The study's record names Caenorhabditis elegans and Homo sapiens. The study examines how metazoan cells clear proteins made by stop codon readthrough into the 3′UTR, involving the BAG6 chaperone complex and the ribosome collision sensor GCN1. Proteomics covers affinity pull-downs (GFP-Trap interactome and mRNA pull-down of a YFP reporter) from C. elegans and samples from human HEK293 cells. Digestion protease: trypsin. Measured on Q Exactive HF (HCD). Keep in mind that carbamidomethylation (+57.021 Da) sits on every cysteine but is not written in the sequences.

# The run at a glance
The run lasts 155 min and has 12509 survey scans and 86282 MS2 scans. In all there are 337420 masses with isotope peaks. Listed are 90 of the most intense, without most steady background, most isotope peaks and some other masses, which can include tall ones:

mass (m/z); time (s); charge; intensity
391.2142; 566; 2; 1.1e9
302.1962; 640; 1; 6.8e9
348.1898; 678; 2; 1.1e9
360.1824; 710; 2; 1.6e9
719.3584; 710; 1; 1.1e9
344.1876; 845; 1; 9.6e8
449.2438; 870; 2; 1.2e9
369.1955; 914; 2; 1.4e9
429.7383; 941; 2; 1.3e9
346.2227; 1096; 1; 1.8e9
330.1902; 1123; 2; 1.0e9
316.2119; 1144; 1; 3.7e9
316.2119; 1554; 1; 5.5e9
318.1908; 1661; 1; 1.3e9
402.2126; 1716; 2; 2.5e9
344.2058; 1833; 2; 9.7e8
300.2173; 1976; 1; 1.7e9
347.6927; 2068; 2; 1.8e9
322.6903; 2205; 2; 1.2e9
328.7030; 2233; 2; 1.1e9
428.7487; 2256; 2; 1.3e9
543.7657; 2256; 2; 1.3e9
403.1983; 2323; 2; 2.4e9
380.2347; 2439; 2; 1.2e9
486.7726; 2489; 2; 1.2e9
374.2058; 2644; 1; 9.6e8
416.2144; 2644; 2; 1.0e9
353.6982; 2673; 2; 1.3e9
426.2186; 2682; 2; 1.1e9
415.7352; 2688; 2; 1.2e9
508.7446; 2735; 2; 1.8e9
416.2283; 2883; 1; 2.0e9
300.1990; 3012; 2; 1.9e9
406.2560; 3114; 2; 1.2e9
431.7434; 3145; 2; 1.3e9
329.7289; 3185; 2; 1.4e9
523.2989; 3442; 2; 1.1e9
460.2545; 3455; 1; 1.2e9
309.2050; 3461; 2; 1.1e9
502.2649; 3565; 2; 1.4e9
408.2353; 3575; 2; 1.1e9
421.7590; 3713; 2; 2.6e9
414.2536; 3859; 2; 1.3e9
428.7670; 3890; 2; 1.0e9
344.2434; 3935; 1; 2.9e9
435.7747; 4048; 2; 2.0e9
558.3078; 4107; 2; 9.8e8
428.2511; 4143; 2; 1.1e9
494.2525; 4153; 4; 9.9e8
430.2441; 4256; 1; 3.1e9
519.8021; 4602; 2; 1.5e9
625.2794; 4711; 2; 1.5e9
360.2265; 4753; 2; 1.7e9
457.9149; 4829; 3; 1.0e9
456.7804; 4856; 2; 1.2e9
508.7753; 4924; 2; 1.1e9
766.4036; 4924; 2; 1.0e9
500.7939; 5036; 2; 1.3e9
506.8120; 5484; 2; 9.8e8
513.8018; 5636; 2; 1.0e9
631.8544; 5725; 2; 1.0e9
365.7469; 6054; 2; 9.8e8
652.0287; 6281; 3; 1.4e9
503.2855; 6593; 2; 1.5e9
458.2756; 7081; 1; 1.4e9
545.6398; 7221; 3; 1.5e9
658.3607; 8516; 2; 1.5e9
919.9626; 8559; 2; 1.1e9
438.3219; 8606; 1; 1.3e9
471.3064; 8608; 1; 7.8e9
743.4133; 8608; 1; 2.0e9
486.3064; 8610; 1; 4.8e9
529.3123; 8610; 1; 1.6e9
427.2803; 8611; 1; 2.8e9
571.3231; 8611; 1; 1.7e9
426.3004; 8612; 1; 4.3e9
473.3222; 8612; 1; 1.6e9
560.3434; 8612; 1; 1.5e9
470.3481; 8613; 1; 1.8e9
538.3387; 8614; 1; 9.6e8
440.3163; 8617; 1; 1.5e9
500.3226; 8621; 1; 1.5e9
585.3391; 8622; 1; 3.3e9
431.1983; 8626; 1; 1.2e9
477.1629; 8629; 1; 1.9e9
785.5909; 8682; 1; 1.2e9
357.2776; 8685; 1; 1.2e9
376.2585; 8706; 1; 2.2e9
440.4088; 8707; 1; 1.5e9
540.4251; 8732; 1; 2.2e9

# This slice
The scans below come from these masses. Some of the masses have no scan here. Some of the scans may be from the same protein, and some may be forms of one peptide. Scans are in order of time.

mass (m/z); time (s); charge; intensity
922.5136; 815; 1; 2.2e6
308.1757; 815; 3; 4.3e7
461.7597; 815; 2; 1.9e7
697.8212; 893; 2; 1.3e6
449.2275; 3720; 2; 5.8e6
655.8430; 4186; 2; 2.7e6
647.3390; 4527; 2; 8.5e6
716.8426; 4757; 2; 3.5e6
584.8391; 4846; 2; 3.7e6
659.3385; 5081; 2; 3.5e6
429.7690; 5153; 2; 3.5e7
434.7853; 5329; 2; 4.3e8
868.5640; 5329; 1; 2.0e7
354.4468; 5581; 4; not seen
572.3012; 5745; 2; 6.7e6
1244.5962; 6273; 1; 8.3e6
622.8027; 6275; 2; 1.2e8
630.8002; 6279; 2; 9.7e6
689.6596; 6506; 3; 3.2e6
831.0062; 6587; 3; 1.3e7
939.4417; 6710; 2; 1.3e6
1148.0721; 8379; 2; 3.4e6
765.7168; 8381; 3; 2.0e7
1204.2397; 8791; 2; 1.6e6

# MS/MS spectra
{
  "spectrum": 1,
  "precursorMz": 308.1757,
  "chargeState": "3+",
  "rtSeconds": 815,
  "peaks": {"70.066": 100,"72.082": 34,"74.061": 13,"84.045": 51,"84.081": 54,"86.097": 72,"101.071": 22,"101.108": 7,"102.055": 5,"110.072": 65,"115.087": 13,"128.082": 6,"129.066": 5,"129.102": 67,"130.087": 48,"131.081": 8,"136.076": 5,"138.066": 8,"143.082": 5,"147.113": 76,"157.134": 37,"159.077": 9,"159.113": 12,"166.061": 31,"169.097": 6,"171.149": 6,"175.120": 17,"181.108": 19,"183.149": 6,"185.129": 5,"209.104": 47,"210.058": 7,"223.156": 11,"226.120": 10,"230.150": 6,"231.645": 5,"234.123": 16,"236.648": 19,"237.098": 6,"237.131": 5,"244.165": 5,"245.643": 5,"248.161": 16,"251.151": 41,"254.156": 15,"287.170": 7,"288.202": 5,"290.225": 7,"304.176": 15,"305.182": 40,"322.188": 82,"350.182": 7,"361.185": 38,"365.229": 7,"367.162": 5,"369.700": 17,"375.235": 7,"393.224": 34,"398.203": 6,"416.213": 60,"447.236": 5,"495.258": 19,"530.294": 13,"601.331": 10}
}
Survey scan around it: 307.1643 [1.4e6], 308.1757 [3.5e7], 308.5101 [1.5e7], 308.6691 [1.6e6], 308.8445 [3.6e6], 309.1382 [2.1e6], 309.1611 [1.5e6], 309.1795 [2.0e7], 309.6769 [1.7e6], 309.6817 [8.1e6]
ID: AIHAPQGTK [very high]
Source protein: Pyruvate carboxylase 1 (pyc-1, O17732)
Marked peaks:
mz,ion
70.066,imm P
74.061,y1^2
84.045,imm Q-17
84.081,imm K-17
86.097,imm L/I
101.071,imm Q
101.108,imm K
110.072,imm H
129.102,y1-18
130.087,y1-17
131.081,int. GT-28
147.113,y1
157.134,a2
159.077,int. GT
169.097,int. AP
181.108,int. HA-28
185.129,b2
209.104,int. HA
223.156,int. IH-28
226.120,int. PQ
230.150,y2-18
245.643,b5^2
248.161,y2
251.151,int. IH
287.170,y3-18
304.176,b3-18
305.182,y3
322.188,b3
361.185,y7-17^2
365.229,a4
369.700,y7^2
393.224,b4
416.213,y4-17
530.294,y5
601.331,y6

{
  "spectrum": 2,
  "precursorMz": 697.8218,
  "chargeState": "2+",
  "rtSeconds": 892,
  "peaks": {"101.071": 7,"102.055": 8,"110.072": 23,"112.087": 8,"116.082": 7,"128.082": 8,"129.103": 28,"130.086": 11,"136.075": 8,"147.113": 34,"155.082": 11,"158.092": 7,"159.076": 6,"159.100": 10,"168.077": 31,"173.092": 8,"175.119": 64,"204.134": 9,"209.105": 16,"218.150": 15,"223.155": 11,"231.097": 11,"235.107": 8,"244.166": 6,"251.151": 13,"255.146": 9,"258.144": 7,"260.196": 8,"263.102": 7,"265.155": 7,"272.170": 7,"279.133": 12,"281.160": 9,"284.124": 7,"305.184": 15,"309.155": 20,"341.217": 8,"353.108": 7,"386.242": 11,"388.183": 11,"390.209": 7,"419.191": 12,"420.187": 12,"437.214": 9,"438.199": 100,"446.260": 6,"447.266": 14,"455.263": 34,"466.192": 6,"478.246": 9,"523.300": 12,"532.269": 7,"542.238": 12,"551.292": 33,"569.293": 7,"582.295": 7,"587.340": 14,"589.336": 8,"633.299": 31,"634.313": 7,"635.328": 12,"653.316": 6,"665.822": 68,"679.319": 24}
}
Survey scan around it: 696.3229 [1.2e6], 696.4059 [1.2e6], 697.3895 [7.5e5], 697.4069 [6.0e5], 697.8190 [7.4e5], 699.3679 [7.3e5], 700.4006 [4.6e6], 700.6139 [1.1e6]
ID: ATEESESSSTPAAK [high]
Source protein: BEN domain-containing protein (CELE_F12F6.1, G5EE62)
Marked peaks:
mz,ion
102.055,imm E
129.103,y1-18
130.086,y1-17
147.113,y1
155.082,b2-18
173.092,b2
218.150,y2
284.124,b3-18
386.242,y4

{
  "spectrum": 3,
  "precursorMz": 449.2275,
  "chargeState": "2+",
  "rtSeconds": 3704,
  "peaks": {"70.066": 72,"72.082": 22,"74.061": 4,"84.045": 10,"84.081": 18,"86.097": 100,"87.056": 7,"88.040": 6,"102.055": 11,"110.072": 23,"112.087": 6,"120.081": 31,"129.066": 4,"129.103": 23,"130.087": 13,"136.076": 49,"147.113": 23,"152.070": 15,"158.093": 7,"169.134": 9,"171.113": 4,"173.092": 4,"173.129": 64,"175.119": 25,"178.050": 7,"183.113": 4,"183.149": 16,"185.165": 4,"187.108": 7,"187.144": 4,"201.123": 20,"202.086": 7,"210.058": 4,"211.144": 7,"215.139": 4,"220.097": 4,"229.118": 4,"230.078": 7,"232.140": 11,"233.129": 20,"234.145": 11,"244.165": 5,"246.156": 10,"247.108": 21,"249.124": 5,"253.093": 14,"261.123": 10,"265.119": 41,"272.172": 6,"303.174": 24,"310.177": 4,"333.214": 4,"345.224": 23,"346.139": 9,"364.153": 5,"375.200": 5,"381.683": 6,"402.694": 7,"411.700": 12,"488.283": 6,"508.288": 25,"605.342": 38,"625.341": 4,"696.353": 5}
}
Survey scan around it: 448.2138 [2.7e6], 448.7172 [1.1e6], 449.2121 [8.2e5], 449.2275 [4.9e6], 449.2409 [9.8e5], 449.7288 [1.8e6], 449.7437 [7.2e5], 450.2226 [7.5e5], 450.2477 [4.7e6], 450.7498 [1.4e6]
ID: EYPYLGR [very high]
Source protein: Tr-type G domain-containing protein (erfa-3, O45622)
Marked peaks:
mz,ion
70.066,imm P
84.045,imm E-18
86.097,imm L/I
102.055,a1
112.087,imm R-17
136.076,imm Y
158.093,y1-17
171.113,int. LG
175.119,y1
232.140,y2
233.129,int. YP-28
261.123,int. YP
265.119,a2
303.174,y5^2
345.224,y3
508.288,y4
605.342,y5

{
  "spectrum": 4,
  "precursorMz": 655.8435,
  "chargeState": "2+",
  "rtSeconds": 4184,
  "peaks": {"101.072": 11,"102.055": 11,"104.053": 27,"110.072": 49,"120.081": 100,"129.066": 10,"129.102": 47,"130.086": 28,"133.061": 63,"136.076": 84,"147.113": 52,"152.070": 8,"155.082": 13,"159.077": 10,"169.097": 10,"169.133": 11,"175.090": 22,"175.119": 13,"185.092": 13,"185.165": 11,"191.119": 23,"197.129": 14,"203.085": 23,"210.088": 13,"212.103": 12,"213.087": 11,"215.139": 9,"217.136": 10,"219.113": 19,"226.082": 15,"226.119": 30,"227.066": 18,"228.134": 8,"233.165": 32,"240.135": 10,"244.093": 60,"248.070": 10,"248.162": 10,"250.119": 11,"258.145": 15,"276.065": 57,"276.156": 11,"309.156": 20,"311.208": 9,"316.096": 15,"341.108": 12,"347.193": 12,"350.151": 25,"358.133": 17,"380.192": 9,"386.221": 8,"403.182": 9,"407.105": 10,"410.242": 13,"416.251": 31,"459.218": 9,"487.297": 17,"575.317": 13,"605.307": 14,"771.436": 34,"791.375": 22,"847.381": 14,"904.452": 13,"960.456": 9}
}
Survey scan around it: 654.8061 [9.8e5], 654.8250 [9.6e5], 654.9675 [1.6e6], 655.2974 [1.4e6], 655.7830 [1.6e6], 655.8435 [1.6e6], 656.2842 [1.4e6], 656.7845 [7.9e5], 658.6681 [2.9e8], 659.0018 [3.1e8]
ID: FATGYPVVQSNK [high]
Source protein: DUF148 domain-containing protein (C55A1.6, O17712)
Marked peaks:
mz,ion
101.072,imm Q
120.081,imm F
129.102,y1-18
130.086,y1-17
136.076,imm Y
147.113,y1
191.119,a2
219.113,b2
386.221,y7^2
459.218,y4-17
575.317,y5
771.436,y7

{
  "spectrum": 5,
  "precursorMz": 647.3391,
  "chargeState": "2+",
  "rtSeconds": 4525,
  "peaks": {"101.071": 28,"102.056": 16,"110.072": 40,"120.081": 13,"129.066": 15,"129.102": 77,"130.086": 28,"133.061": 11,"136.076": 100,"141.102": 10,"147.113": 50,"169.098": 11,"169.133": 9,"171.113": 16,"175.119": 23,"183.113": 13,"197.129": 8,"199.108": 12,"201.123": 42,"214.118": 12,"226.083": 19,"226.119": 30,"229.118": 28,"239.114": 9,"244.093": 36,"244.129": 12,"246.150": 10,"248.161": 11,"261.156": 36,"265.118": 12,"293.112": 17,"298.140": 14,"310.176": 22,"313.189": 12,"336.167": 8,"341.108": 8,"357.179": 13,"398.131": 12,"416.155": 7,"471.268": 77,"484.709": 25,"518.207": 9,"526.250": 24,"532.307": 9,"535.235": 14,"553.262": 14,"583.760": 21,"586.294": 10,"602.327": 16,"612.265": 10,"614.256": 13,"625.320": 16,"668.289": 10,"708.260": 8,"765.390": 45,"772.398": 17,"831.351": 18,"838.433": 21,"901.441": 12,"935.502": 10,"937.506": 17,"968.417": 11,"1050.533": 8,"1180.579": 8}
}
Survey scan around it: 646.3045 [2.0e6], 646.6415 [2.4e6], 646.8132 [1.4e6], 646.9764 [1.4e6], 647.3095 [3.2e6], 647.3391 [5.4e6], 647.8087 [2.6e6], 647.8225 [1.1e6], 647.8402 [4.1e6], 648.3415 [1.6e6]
ID: LN(deam)QVNVVSEYK [very high]
Source protein: Vitellogenin-5 (vit-5, P06125) (or a close relative)
Marked peaks:
mz,ion
101.071,imm Q
102.056,imm E
129.102,y1-18
130.086,y1-17
136.076,imm Y
147.113,y1
201.123,a2
229.118,b2
310.176,y2
313.189,int. VNV
357.179,b3
526.250,y4
553.262,b5-17
625.320,y5
838.433,y7
937.506,y8
1180.579,y10

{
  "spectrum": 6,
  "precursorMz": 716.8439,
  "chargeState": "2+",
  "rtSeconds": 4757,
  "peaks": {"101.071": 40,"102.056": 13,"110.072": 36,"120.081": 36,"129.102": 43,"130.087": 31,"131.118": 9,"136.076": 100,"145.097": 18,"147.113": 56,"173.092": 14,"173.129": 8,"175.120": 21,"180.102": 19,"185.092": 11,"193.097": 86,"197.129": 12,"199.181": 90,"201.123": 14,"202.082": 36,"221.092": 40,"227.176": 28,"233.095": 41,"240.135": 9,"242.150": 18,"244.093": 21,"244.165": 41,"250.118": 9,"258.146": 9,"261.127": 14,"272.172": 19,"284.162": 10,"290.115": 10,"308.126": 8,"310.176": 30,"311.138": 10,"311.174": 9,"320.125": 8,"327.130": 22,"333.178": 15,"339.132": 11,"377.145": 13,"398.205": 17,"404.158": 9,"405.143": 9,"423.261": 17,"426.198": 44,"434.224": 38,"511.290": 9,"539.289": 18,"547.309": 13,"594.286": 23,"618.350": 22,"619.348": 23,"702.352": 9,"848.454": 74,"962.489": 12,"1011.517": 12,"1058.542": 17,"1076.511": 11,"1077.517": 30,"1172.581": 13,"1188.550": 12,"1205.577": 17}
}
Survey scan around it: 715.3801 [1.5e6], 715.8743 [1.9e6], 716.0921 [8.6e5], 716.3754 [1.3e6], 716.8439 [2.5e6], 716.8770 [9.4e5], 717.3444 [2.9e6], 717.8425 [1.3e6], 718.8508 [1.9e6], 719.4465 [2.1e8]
ID: GYSNYPDNVIYK [very high]
Source protein: Pyruvate carboxylase 1 (pyc-1, O17732)
Marked peaks:
mz,ion
129.102,y1-18
130.087,y1-17
136.076,imm Y
147.113,y1
193.097,a2
221.092,b2
290.115,b3-18
308.126,b3
310.176,y2
327.130,int. PDN
404.158,b4-18
405.143,b4-17
423.261,y3
426.198,int. PDNV
619.348,y5-17
848.454,y7
1011.517,y8

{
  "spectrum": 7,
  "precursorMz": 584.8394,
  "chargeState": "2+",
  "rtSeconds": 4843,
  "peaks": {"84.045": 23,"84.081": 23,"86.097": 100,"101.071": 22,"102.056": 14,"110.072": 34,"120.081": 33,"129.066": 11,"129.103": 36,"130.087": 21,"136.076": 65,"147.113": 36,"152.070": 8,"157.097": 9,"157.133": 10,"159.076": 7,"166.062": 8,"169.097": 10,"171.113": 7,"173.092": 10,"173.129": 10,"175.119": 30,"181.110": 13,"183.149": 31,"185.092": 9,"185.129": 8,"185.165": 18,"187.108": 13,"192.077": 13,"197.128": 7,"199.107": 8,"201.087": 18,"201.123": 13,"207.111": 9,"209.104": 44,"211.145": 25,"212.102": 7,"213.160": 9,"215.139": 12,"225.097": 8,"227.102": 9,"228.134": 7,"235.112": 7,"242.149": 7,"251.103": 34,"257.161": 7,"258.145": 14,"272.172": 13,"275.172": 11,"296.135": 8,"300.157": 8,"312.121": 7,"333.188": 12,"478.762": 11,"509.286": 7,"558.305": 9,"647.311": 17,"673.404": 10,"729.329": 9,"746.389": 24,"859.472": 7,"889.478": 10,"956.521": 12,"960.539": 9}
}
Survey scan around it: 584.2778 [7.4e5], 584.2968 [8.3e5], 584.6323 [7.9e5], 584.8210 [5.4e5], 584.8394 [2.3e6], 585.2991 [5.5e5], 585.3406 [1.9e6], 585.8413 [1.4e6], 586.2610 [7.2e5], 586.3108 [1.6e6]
ID: VLPLVAQDGTR [very high]
Source protein: ATP-dependent RNA helicase DDX1 (CELE_Y55F3BR.1, Q9N341)
Marked peaks:
mz,ion
84.045,imm Q-17
86.097,imm L/I
101.071,imm Q
175.119,y1
185.165,a2
213.160,b2
333.188,y3
478.762,y9^2
647.311,y6
859.472,y8
956.521,y9

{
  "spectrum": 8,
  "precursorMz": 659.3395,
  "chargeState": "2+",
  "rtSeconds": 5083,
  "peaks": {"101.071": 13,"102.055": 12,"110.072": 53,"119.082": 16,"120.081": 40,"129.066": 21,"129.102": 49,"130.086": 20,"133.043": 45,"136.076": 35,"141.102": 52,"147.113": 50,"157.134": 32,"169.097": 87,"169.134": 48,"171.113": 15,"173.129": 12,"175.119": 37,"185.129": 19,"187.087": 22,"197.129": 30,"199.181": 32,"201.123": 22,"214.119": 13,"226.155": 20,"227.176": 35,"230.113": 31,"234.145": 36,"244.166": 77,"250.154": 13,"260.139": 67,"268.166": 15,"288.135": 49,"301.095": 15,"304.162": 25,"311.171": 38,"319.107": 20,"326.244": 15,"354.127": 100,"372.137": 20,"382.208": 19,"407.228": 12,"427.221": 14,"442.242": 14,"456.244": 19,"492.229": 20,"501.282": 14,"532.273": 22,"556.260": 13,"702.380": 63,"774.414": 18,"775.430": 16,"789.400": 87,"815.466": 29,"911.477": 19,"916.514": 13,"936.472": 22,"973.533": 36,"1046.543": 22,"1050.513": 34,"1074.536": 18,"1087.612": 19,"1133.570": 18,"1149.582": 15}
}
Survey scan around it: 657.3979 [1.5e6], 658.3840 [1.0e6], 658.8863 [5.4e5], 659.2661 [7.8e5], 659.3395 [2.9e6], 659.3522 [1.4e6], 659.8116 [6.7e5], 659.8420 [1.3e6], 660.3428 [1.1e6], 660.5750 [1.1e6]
ID: APVNFPTVEESK [very high]
Source protein: DUF148 domain-containing protein (C55A1.6, O17712)
Marked peaks:
mz,ion
102.055,imm E
120.081,imm F
129.102,y1-18
130.086,y1-17
141.102,a2
147.113,y1
169.097,b2
234.145,y2
250.154,b3-18
268.166,b3
311.171,int. PVN
382.208,b4
427.221,int. PTVE
492.229,y4
556.260,int. PTVEE
789.400,y7
936.472,y8
1050.513,y9
1149.582,y10

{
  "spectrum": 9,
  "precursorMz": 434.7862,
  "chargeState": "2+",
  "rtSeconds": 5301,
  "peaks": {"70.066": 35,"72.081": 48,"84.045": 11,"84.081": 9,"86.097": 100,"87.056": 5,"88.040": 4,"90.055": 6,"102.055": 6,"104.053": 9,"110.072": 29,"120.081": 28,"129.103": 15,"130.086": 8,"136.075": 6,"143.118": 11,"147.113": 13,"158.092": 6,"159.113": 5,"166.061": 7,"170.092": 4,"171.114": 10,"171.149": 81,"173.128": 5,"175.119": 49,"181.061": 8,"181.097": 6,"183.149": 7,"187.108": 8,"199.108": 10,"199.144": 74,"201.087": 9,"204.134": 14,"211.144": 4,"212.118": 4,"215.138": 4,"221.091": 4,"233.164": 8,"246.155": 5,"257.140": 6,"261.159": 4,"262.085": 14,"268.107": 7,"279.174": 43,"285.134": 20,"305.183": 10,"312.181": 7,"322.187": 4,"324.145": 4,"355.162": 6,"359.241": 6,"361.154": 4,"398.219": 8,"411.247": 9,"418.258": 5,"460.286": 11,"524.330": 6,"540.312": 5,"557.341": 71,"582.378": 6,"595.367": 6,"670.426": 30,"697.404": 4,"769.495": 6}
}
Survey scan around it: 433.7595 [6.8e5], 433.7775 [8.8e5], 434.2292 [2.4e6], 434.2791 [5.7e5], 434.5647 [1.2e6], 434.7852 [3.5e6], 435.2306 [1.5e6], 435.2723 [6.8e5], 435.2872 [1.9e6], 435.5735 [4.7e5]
ID: VVLPTIAR [very high]
Source protein: Vitellogenin-5 (vit-5, P06125) (or a close relative)
Marked peaks:
mz,ion
70.066,imm P
72.081,imm V
86.097,imm L/I
158.092,y1-17
171.114,int. PT-28
171.149,a2
175.119,y1
181.097,int. PT-18
183.149,int. LP-28
199.108,int. PT
199.144,b2
211.144,int. LP
215.138,int. TI
246.155,y2
279.174,y5^2
359.241,y3
460.286,y4
540.312,y5-17
557.341,y5
670.426,y6
769.495,y7

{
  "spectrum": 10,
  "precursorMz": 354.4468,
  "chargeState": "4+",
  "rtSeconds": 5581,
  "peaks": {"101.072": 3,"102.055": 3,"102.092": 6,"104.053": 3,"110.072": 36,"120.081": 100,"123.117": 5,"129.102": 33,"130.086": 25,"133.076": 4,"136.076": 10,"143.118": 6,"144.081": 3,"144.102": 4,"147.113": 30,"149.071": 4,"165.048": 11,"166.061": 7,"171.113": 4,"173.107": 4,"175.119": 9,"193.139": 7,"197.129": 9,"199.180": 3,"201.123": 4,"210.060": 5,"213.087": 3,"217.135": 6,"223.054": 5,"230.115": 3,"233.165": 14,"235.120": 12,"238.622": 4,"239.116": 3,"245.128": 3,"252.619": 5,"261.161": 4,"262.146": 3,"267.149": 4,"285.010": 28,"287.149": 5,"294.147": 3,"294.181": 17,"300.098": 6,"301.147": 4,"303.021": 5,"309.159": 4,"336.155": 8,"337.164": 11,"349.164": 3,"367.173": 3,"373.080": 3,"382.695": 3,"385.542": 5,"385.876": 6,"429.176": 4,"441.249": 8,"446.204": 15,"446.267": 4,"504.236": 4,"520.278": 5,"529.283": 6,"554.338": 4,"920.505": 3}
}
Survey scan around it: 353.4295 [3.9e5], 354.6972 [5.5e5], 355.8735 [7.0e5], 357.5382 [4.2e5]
ID: LFPHTQHLFFK [very high]
Source protein: BEN domain-containing protein (CELE_F12F6.1, G5EE62)
Marked peaks:
mz,ion
101.072,imm Q
110.072,imm H
120.081,imm F
129.102,y1-18
130.086,y1-17
147.113,y1
217.135,int. FP-28
230.115,int. TQ
233.165,a2
235.120,int. PH
239.116,int. HT
245.128,int. FP
261.161,b2
294.181,y2
349.164,int. HTQ-18
367.173,int. HTQ
385.542,y9^3
385.876,y9^3 M+1
441.249,y3
504.236,int. HTQH
520.278,y8-18^2
529.283,y8^2
554.338,y4
920.505,y7

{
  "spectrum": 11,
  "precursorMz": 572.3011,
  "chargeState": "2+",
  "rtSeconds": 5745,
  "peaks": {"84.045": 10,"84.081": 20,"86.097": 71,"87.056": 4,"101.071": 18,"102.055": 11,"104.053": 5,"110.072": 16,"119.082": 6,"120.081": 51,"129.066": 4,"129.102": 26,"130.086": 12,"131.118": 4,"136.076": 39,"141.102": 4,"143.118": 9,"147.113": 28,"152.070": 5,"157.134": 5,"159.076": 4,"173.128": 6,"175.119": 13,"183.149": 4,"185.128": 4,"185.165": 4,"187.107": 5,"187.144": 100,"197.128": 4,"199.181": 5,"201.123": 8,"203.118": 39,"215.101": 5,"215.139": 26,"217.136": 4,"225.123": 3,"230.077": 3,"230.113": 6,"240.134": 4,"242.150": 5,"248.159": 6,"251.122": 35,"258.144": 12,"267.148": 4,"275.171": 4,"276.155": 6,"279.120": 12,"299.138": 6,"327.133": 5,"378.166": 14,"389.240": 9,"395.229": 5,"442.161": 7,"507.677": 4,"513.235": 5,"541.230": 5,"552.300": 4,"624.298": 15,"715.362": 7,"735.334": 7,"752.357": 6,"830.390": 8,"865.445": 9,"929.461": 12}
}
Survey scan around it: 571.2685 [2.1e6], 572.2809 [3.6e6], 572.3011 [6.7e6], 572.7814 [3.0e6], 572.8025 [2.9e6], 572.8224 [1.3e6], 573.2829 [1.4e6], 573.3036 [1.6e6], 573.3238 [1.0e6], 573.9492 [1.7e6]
ID: TLVDYYIEK [very high]
Source protein: Glycolipid transfer protein domain-containing protein (CELE_Y82E9BR.14, Q9BKS2)
Marked peaks:
mz,ion
84.045,imm E-18
84.081,imm K-17
86.097,imm L/I
102.055,imm E
129.102,y1-18
130.086,y1-17
136.076,imm Y
147.113,y1
187.107,int. VD-28
187.144,a2
197.128,b2-18
215.101,int. VD
215.139,b2
258.144,y2-18
276.155,y2
299.138,int. YY-28
327.133,int. YY
378.166,int. VDY
389.240,y3
442.161,int. DYY
541.230,int. VDYY
552.300,y4
715.362,y5
830.390,y6
929.461,y7

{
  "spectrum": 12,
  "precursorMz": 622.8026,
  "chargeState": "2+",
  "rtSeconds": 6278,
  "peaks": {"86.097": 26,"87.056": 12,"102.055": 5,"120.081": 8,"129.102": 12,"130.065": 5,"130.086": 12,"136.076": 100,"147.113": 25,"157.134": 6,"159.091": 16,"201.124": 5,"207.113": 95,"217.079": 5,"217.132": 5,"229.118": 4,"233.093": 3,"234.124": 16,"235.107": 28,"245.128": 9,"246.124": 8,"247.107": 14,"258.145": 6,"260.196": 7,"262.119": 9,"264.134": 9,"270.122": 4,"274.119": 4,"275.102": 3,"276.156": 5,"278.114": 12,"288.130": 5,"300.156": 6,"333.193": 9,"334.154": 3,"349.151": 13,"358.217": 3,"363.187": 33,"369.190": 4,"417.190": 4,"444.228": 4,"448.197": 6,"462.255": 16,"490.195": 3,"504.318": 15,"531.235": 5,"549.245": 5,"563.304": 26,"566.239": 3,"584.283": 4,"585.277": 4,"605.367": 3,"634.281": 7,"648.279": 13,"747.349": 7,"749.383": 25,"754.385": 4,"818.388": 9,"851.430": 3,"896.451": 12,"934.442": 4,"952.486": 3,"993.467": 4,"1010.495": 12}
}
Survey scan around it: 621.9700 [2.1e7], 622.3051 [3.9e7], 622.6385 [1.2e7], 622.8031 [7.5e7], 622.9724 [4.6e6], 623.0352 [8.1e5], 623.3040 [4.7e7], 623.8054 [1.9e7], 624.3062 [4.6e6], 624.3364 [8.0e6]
ID: AYNFWTVSEK [very high]
Source protein: Vitellogenin-5 (vit-5, P06125) (or a close relative)
Marked peaks:
mz,ion
87.056,imm N
102.055,imm E
120.081,imm F
129.102,y1-18
130.086,y1-17
136.076,imm Y
147.113,y1
159.091,imm W
201.124,int. TV
207.113,a2
234.124,int. NF-28
235.107,b2
258.145,y2-18
262.119,int. NF
276.156,y2
278.114,int. YN
334.154,int. FW
349.151,b3
363.187,y3
448.197,int. NFW
462.255,y4
549.245,int. NFWT
563.304,y5
749.383,y6
896.451,y7
993.467,y8-17
1010.495,y8

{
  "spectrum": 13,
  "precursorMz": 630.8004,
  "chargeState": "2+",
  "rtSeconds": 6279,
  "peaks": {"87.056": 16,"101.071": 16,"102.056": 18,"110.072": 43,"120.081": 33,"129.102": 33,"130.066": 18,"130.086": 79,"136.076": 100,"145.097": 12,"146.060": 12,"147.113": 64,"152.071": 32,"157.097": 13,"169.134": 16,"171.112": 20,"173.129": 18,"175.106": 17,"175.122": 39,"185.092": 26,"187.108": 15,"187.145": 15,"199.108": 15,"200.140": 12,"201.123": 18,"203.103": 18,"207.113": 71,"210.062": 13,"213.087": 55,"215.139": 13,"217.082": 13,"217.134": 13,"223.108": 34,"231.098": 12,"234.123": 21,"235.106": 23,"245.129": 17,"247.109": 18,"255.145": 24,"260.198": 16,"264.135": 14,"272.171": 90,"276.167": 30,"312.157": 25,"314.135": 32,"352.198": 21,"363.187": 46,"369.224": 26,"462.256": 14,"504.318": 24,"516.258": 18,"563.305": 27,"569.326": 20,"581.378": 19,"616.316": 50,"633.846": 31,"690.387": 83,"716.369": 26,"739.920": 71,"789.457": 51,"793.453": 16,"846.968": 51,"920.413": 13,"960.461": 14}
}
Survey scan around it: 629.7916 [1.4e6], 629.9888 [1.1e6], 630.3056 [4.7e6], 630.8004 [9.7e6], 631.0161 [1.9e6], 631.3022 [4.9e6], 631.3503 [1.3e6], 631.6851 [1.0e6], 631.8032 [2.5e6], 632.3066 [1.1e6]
Against scan 12, this peptide measures about 16.00 Da heavier. The peaks in common include that scan's b2, y1, y3, y4 and y5.
ID: AYNFW(ox)TVSEK [moderate]
Source protein: Vitellogenin-5 (vit-5, P06125) (or a close relative), if the peptide is right
Marked peaks:
mz,ion
87.056,imm N
102.056,imm E
120.081,imm F
129.102,y1-18
130.086,y1-17
136.076,imm Y
147.113,y1
207.113,a2
235.106,b2
363.187,y3
462.256,y4
563.305,y5

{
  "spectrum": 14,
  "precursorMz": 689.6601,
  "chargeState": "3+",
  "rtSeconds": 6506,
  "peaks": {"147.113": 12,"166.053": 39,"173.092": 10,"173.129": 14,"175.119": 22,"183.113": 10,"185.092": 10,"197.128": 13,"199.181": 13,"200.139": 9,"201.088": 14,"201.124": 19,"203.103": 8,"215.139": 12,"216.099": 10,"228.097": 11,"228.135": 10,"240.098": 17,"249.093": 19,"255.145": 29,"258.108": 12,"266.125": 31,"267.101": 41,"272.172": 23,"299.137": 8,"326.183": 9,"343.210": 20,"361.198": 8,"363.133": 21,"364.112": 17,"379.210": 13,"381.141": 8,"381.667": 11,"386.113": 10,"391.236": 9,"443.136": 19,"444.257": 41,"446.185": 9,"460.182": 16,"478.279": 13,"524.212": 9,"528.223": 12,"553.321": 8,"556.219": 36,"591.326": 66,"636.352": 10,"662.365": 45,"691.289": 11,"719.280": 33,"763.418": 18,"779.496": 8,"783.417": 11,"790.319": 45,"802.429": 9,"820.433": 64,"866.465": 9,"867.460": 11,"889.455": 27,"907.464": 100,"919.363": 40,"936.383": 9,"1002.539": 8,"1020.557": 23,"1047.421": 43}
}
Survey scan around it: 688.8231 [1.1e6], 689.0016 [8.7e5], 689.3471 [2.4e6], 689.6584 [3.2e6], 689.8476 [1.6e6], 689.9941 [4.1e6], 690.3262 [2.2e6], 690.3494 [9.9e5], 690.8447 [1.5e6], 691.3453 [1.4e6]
ID: unidentified

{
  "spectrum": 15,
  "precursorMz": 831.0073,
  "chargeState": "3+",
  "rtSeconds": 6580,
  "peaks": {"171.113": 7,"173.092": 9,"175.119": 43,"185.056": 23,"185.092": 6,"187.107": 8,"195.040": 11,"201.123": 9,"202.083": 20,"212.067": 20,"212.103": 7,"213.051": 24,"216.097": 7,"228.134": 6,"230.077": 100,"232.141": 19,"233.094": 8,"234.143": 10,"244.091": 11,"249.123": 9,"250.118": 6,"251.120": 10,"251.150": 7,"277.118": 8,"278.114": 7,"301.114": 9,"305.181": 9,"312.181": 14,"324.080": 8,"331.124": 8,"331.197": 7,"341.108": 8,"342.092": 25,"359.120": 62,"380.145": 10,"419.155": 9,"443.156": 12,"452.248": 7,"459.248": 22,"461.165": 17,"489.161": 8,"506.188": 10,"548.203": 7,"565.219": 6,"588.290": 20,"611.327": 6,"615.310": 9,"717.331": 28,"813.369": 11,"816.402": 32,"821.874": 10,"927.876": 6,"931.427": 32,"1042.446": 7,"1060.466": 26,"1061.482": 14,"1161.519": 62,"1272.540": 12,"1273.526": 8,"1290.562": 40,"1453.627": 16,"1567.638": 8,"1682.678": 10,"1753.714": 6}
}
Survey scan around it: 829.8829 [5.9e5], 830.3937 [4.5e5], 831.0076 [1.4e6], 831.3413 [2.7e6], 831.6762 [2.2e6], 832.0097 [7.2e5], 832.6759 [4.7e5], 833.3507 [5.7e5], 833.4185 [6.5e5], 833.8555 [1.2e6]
ID: DNEFMTADNYETEDVEEFHR [very high]
Source protein: Vitellogenin-5 (vit-5, P06125) (or a close relative)
Marked peaks:
mz,ion
173.092,int. TA
175.119,y1
202.083,a2
212.067,b2-18
213.051,b2-17
216.097,int. NE-28
230.077,b2
233.094,int. MT
244.091,int. NE
249.123,int. EF-28
250.118,int. NY-28
277.118,int. EF
278.114,int. NY
301.114,int. ADN
312.181,y2
331.124,a3
341.108,b3-18
342.092,b3-17
359.120,b3
459.248,y3
489.161,b4-17
506.188,b4
588.290,y4
717.331,y5
816.402,y6
931.427,y7
1042.446,y8-18
1060.466,y8
1161.519,y9
1272.540,y10-18
1273.526,y10-17
1290.562,y10
1453.627,y11
1682.678,y13
1753.714,y14

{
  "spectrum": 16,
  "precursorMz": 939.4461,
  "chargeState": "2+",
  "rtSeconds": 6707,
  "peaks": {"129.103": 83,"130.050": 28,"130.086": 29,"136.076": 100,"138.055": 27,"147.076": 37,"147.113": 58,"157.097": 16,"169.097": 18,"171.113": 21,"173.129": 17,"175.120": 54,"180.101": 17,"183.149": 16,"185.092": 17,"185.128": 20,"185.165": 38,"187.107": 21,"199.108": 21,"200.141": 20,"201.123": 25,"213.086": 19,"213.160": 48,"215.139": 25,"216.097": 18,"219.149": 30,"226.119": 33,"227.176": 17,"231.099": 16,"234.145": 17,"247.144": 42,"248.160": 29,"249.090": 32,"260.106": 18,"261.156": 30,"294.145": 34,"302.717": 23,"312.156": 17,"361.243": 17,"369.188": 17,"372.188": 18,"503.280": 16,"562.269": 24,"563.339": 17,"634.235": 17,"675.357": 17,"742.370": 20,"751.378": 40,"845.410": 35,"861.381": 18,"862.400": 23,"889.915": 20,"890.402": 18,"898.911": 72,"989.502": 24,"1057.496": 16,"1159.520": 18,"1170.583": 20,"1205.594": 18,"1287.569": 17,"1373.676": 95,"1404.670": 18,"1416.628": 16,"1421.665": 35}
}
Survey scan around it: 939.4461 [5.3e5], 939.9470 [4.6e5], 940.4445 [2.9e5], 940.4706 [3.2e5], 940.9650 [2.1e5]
ID: no peptide assigned

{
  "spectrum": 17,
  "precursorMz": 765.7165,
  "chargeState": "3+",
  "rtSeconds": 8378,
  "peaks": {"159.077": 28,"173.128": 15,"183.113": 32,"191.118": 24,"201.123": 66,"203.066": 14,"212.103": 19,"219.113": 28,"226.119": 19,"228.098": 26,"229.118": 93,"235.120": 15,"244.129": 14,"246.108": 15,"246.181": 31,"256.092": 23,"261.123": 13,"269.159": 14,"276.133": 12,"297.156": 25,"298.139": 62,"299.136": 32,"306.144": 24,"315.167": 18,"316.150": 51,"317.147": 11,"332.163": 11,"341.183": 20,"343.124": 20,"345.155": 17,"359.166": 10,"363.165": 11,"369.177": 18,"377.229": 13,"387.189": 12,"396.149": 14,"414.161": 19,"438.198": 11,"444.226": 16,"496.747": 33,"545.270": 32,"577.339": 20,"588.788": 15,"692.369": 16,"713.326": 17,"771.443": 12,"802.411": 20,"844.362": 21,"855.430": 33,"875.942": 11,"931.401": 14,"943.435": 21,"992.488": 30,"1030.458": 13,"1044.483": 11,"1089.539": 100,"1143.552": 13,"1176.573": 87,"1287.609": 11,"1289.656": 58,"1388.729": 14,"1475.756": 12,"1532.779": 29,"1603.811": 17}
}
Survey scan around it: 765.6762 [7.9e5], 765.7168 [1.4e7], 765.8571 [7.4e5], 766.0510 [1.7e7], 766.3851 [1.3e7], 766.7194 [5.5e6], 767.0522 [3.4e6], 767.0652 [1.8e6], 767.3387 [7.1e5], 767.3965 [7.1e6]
ID: LDSASAFAGSVISPHYDSLMVK [very high]
Source protein: Pyruvate carboxylase 1 (pyc-1, O17732)
Marked peaks:
mz,ion
159.077,int. SA
191.118,int. AF-28
201.123,a2
203.066,int. DS
219.113,int. AF
226.119,int. GSV-18
228.098,int. SAS-18
229.118,b2
235.120,int. PH
244.129,int. GSV
246.108,int. SAS
246.181,y2
276.133,int. FAG
298.139,b3-18
306.144,int. SAF
315.167,int. AGSV
316.150,b3
317.147,int. SASA
332.163,int. SLM
363.165,int. FAGS
369.177,b4-18
387.189,b4
496.747,y8^2
545.270,y9^2
577.339,y5
588.788,y10^2
692.369,y6
713.326,int. PHYDSL
802.411,y15^2
855.430,y7
875.942,y16^2
992.488,y8
1089.539,y9
1176.573,y10
1289.656,y11
1388.729,y12
1475.756,y13
1532.779,y14
1603.811,y15

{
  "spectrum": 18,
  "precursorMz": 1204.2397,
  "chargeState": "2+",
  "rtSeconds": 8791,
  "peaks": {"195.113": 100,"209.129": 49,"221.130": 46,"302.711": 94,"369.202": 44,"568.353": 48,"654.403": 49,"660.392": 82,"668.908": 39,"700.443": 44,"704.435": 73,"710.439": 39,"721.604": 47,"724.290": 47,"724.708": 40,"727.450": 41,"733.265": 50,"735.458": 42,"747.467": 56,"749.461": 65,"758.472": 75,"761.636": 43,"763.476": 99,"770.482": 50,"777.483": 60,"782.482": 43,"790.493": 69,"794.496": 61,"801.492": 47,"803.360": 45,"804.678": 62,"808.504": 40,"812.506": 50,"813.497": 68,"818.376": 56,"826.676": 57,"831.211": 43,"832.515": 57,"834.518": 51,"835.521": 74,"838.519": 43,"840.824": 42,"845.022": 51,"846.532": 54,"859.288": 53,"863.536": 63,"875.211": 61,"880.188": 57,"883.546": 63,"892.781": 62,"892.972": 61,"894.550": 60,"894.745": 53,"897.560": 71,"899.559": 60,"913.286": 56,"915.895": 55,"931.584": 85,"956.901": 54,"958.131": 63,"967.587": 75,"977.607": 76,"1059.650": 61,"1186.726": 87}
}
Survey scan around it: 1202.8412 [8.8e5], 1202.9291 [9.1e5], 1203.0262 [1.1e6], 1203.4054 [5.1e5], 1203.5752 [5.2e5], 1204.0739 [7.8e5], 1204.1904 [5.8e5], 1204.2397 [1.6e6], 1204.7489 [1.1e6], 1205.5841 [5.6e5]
ID: unassigned

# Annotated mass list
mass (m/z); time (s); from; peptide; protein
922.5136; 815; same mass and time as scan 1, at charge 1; AIHAPQGTK; pyc-1
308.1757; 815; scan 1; AIHAPQGTK; pyc-1
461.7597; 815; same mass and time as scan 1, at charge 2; AIHAPQGTK; pyc-1
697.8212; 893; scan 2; ATEESESSSTPAAK; BEN domain-containing protein (G5EE62)
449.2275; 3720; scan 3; EYPYLGR; erfa-3
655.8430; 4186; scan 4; FATGYPVVQSNK; C55A1.6
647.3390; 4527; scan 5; LN(deam)QVNVVSEYK; vit-5 (or a close relative)
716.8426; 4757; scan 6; GYSNYPDNVIYK; pyc-1
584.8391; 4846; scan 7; VLPLVAQDGTR; ATP-dependent RNA helicase DDX1 (Q9N341)
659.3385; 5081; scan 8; APVNFPTVEESK; C55A1.6
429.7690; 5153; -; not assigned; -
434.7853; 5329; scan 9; VVLPTIAR; vit-5 (or a close relative)
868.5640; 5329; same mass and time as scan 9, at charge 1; VVLPTIAR; vit-5 (or a close relative)
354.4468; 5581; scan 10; LFPHTQHLFFK; BEN domain-containing protein (G5EE62)
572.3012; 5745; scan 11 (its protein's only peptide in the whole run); TLVDYYIEK; Glycolipid transfer protein domain-containing protein (Q9BKS2) (rests on one peptide)
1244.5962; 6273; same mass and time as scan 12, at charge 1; AYNFWTVSEK; vit-5 (or a close relative)
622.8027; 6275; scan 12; AYNFWTVSEK; vit-5 (or a close relative)
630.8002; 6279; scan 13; AYNFW(ox)TVSEK (uncertain); vit-5 (or a close relative), if the peptide is right
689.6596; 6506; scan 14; not assigned; -
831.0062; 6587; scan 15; DNEFMTADNYETEDVEEFHR; vit-5 (or a close relative)
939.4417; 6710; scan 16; not assigned; -
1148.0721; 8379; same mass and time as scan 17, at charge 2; LDSASAFAGSVISPHYDSLMVK; pyc-1
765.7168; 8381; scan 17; LDSASAFAGSVISPHYDSLMVK; pyc-1
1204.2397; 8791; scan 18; not assigned; -

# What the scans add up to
- Scans 1, 6 and 17: 3 peptides of Pyruvate carboxylase 1 (pyc-1, O17732). These scans cover residues 402-423, 646-657 and 1155-1163 of its 1175 residues.
- Scans 2 and 10: 2 peptides of BEN domain-containing protein (CELE_F12F6.1, G5EE62). These scans cover residues 611-621 and 729-742 of its 853 residues.
- Scans 4 and 8: 2 peptides of DUF148 domain-containing protein (C55A1.6, O17712). These scans cover residues 20-31 and 54-65 of its 104 residues.
- Scans 5, 9, 12 and 15: 4 peptides of Vitellogenin-5 (vit-5, P06125). These scans cover residues 1205-1215, 1233-1242, 1286-1293 and 1446-1465 of its 1603 residues. Each could also come from a close relative. Scan 13 may belong here too.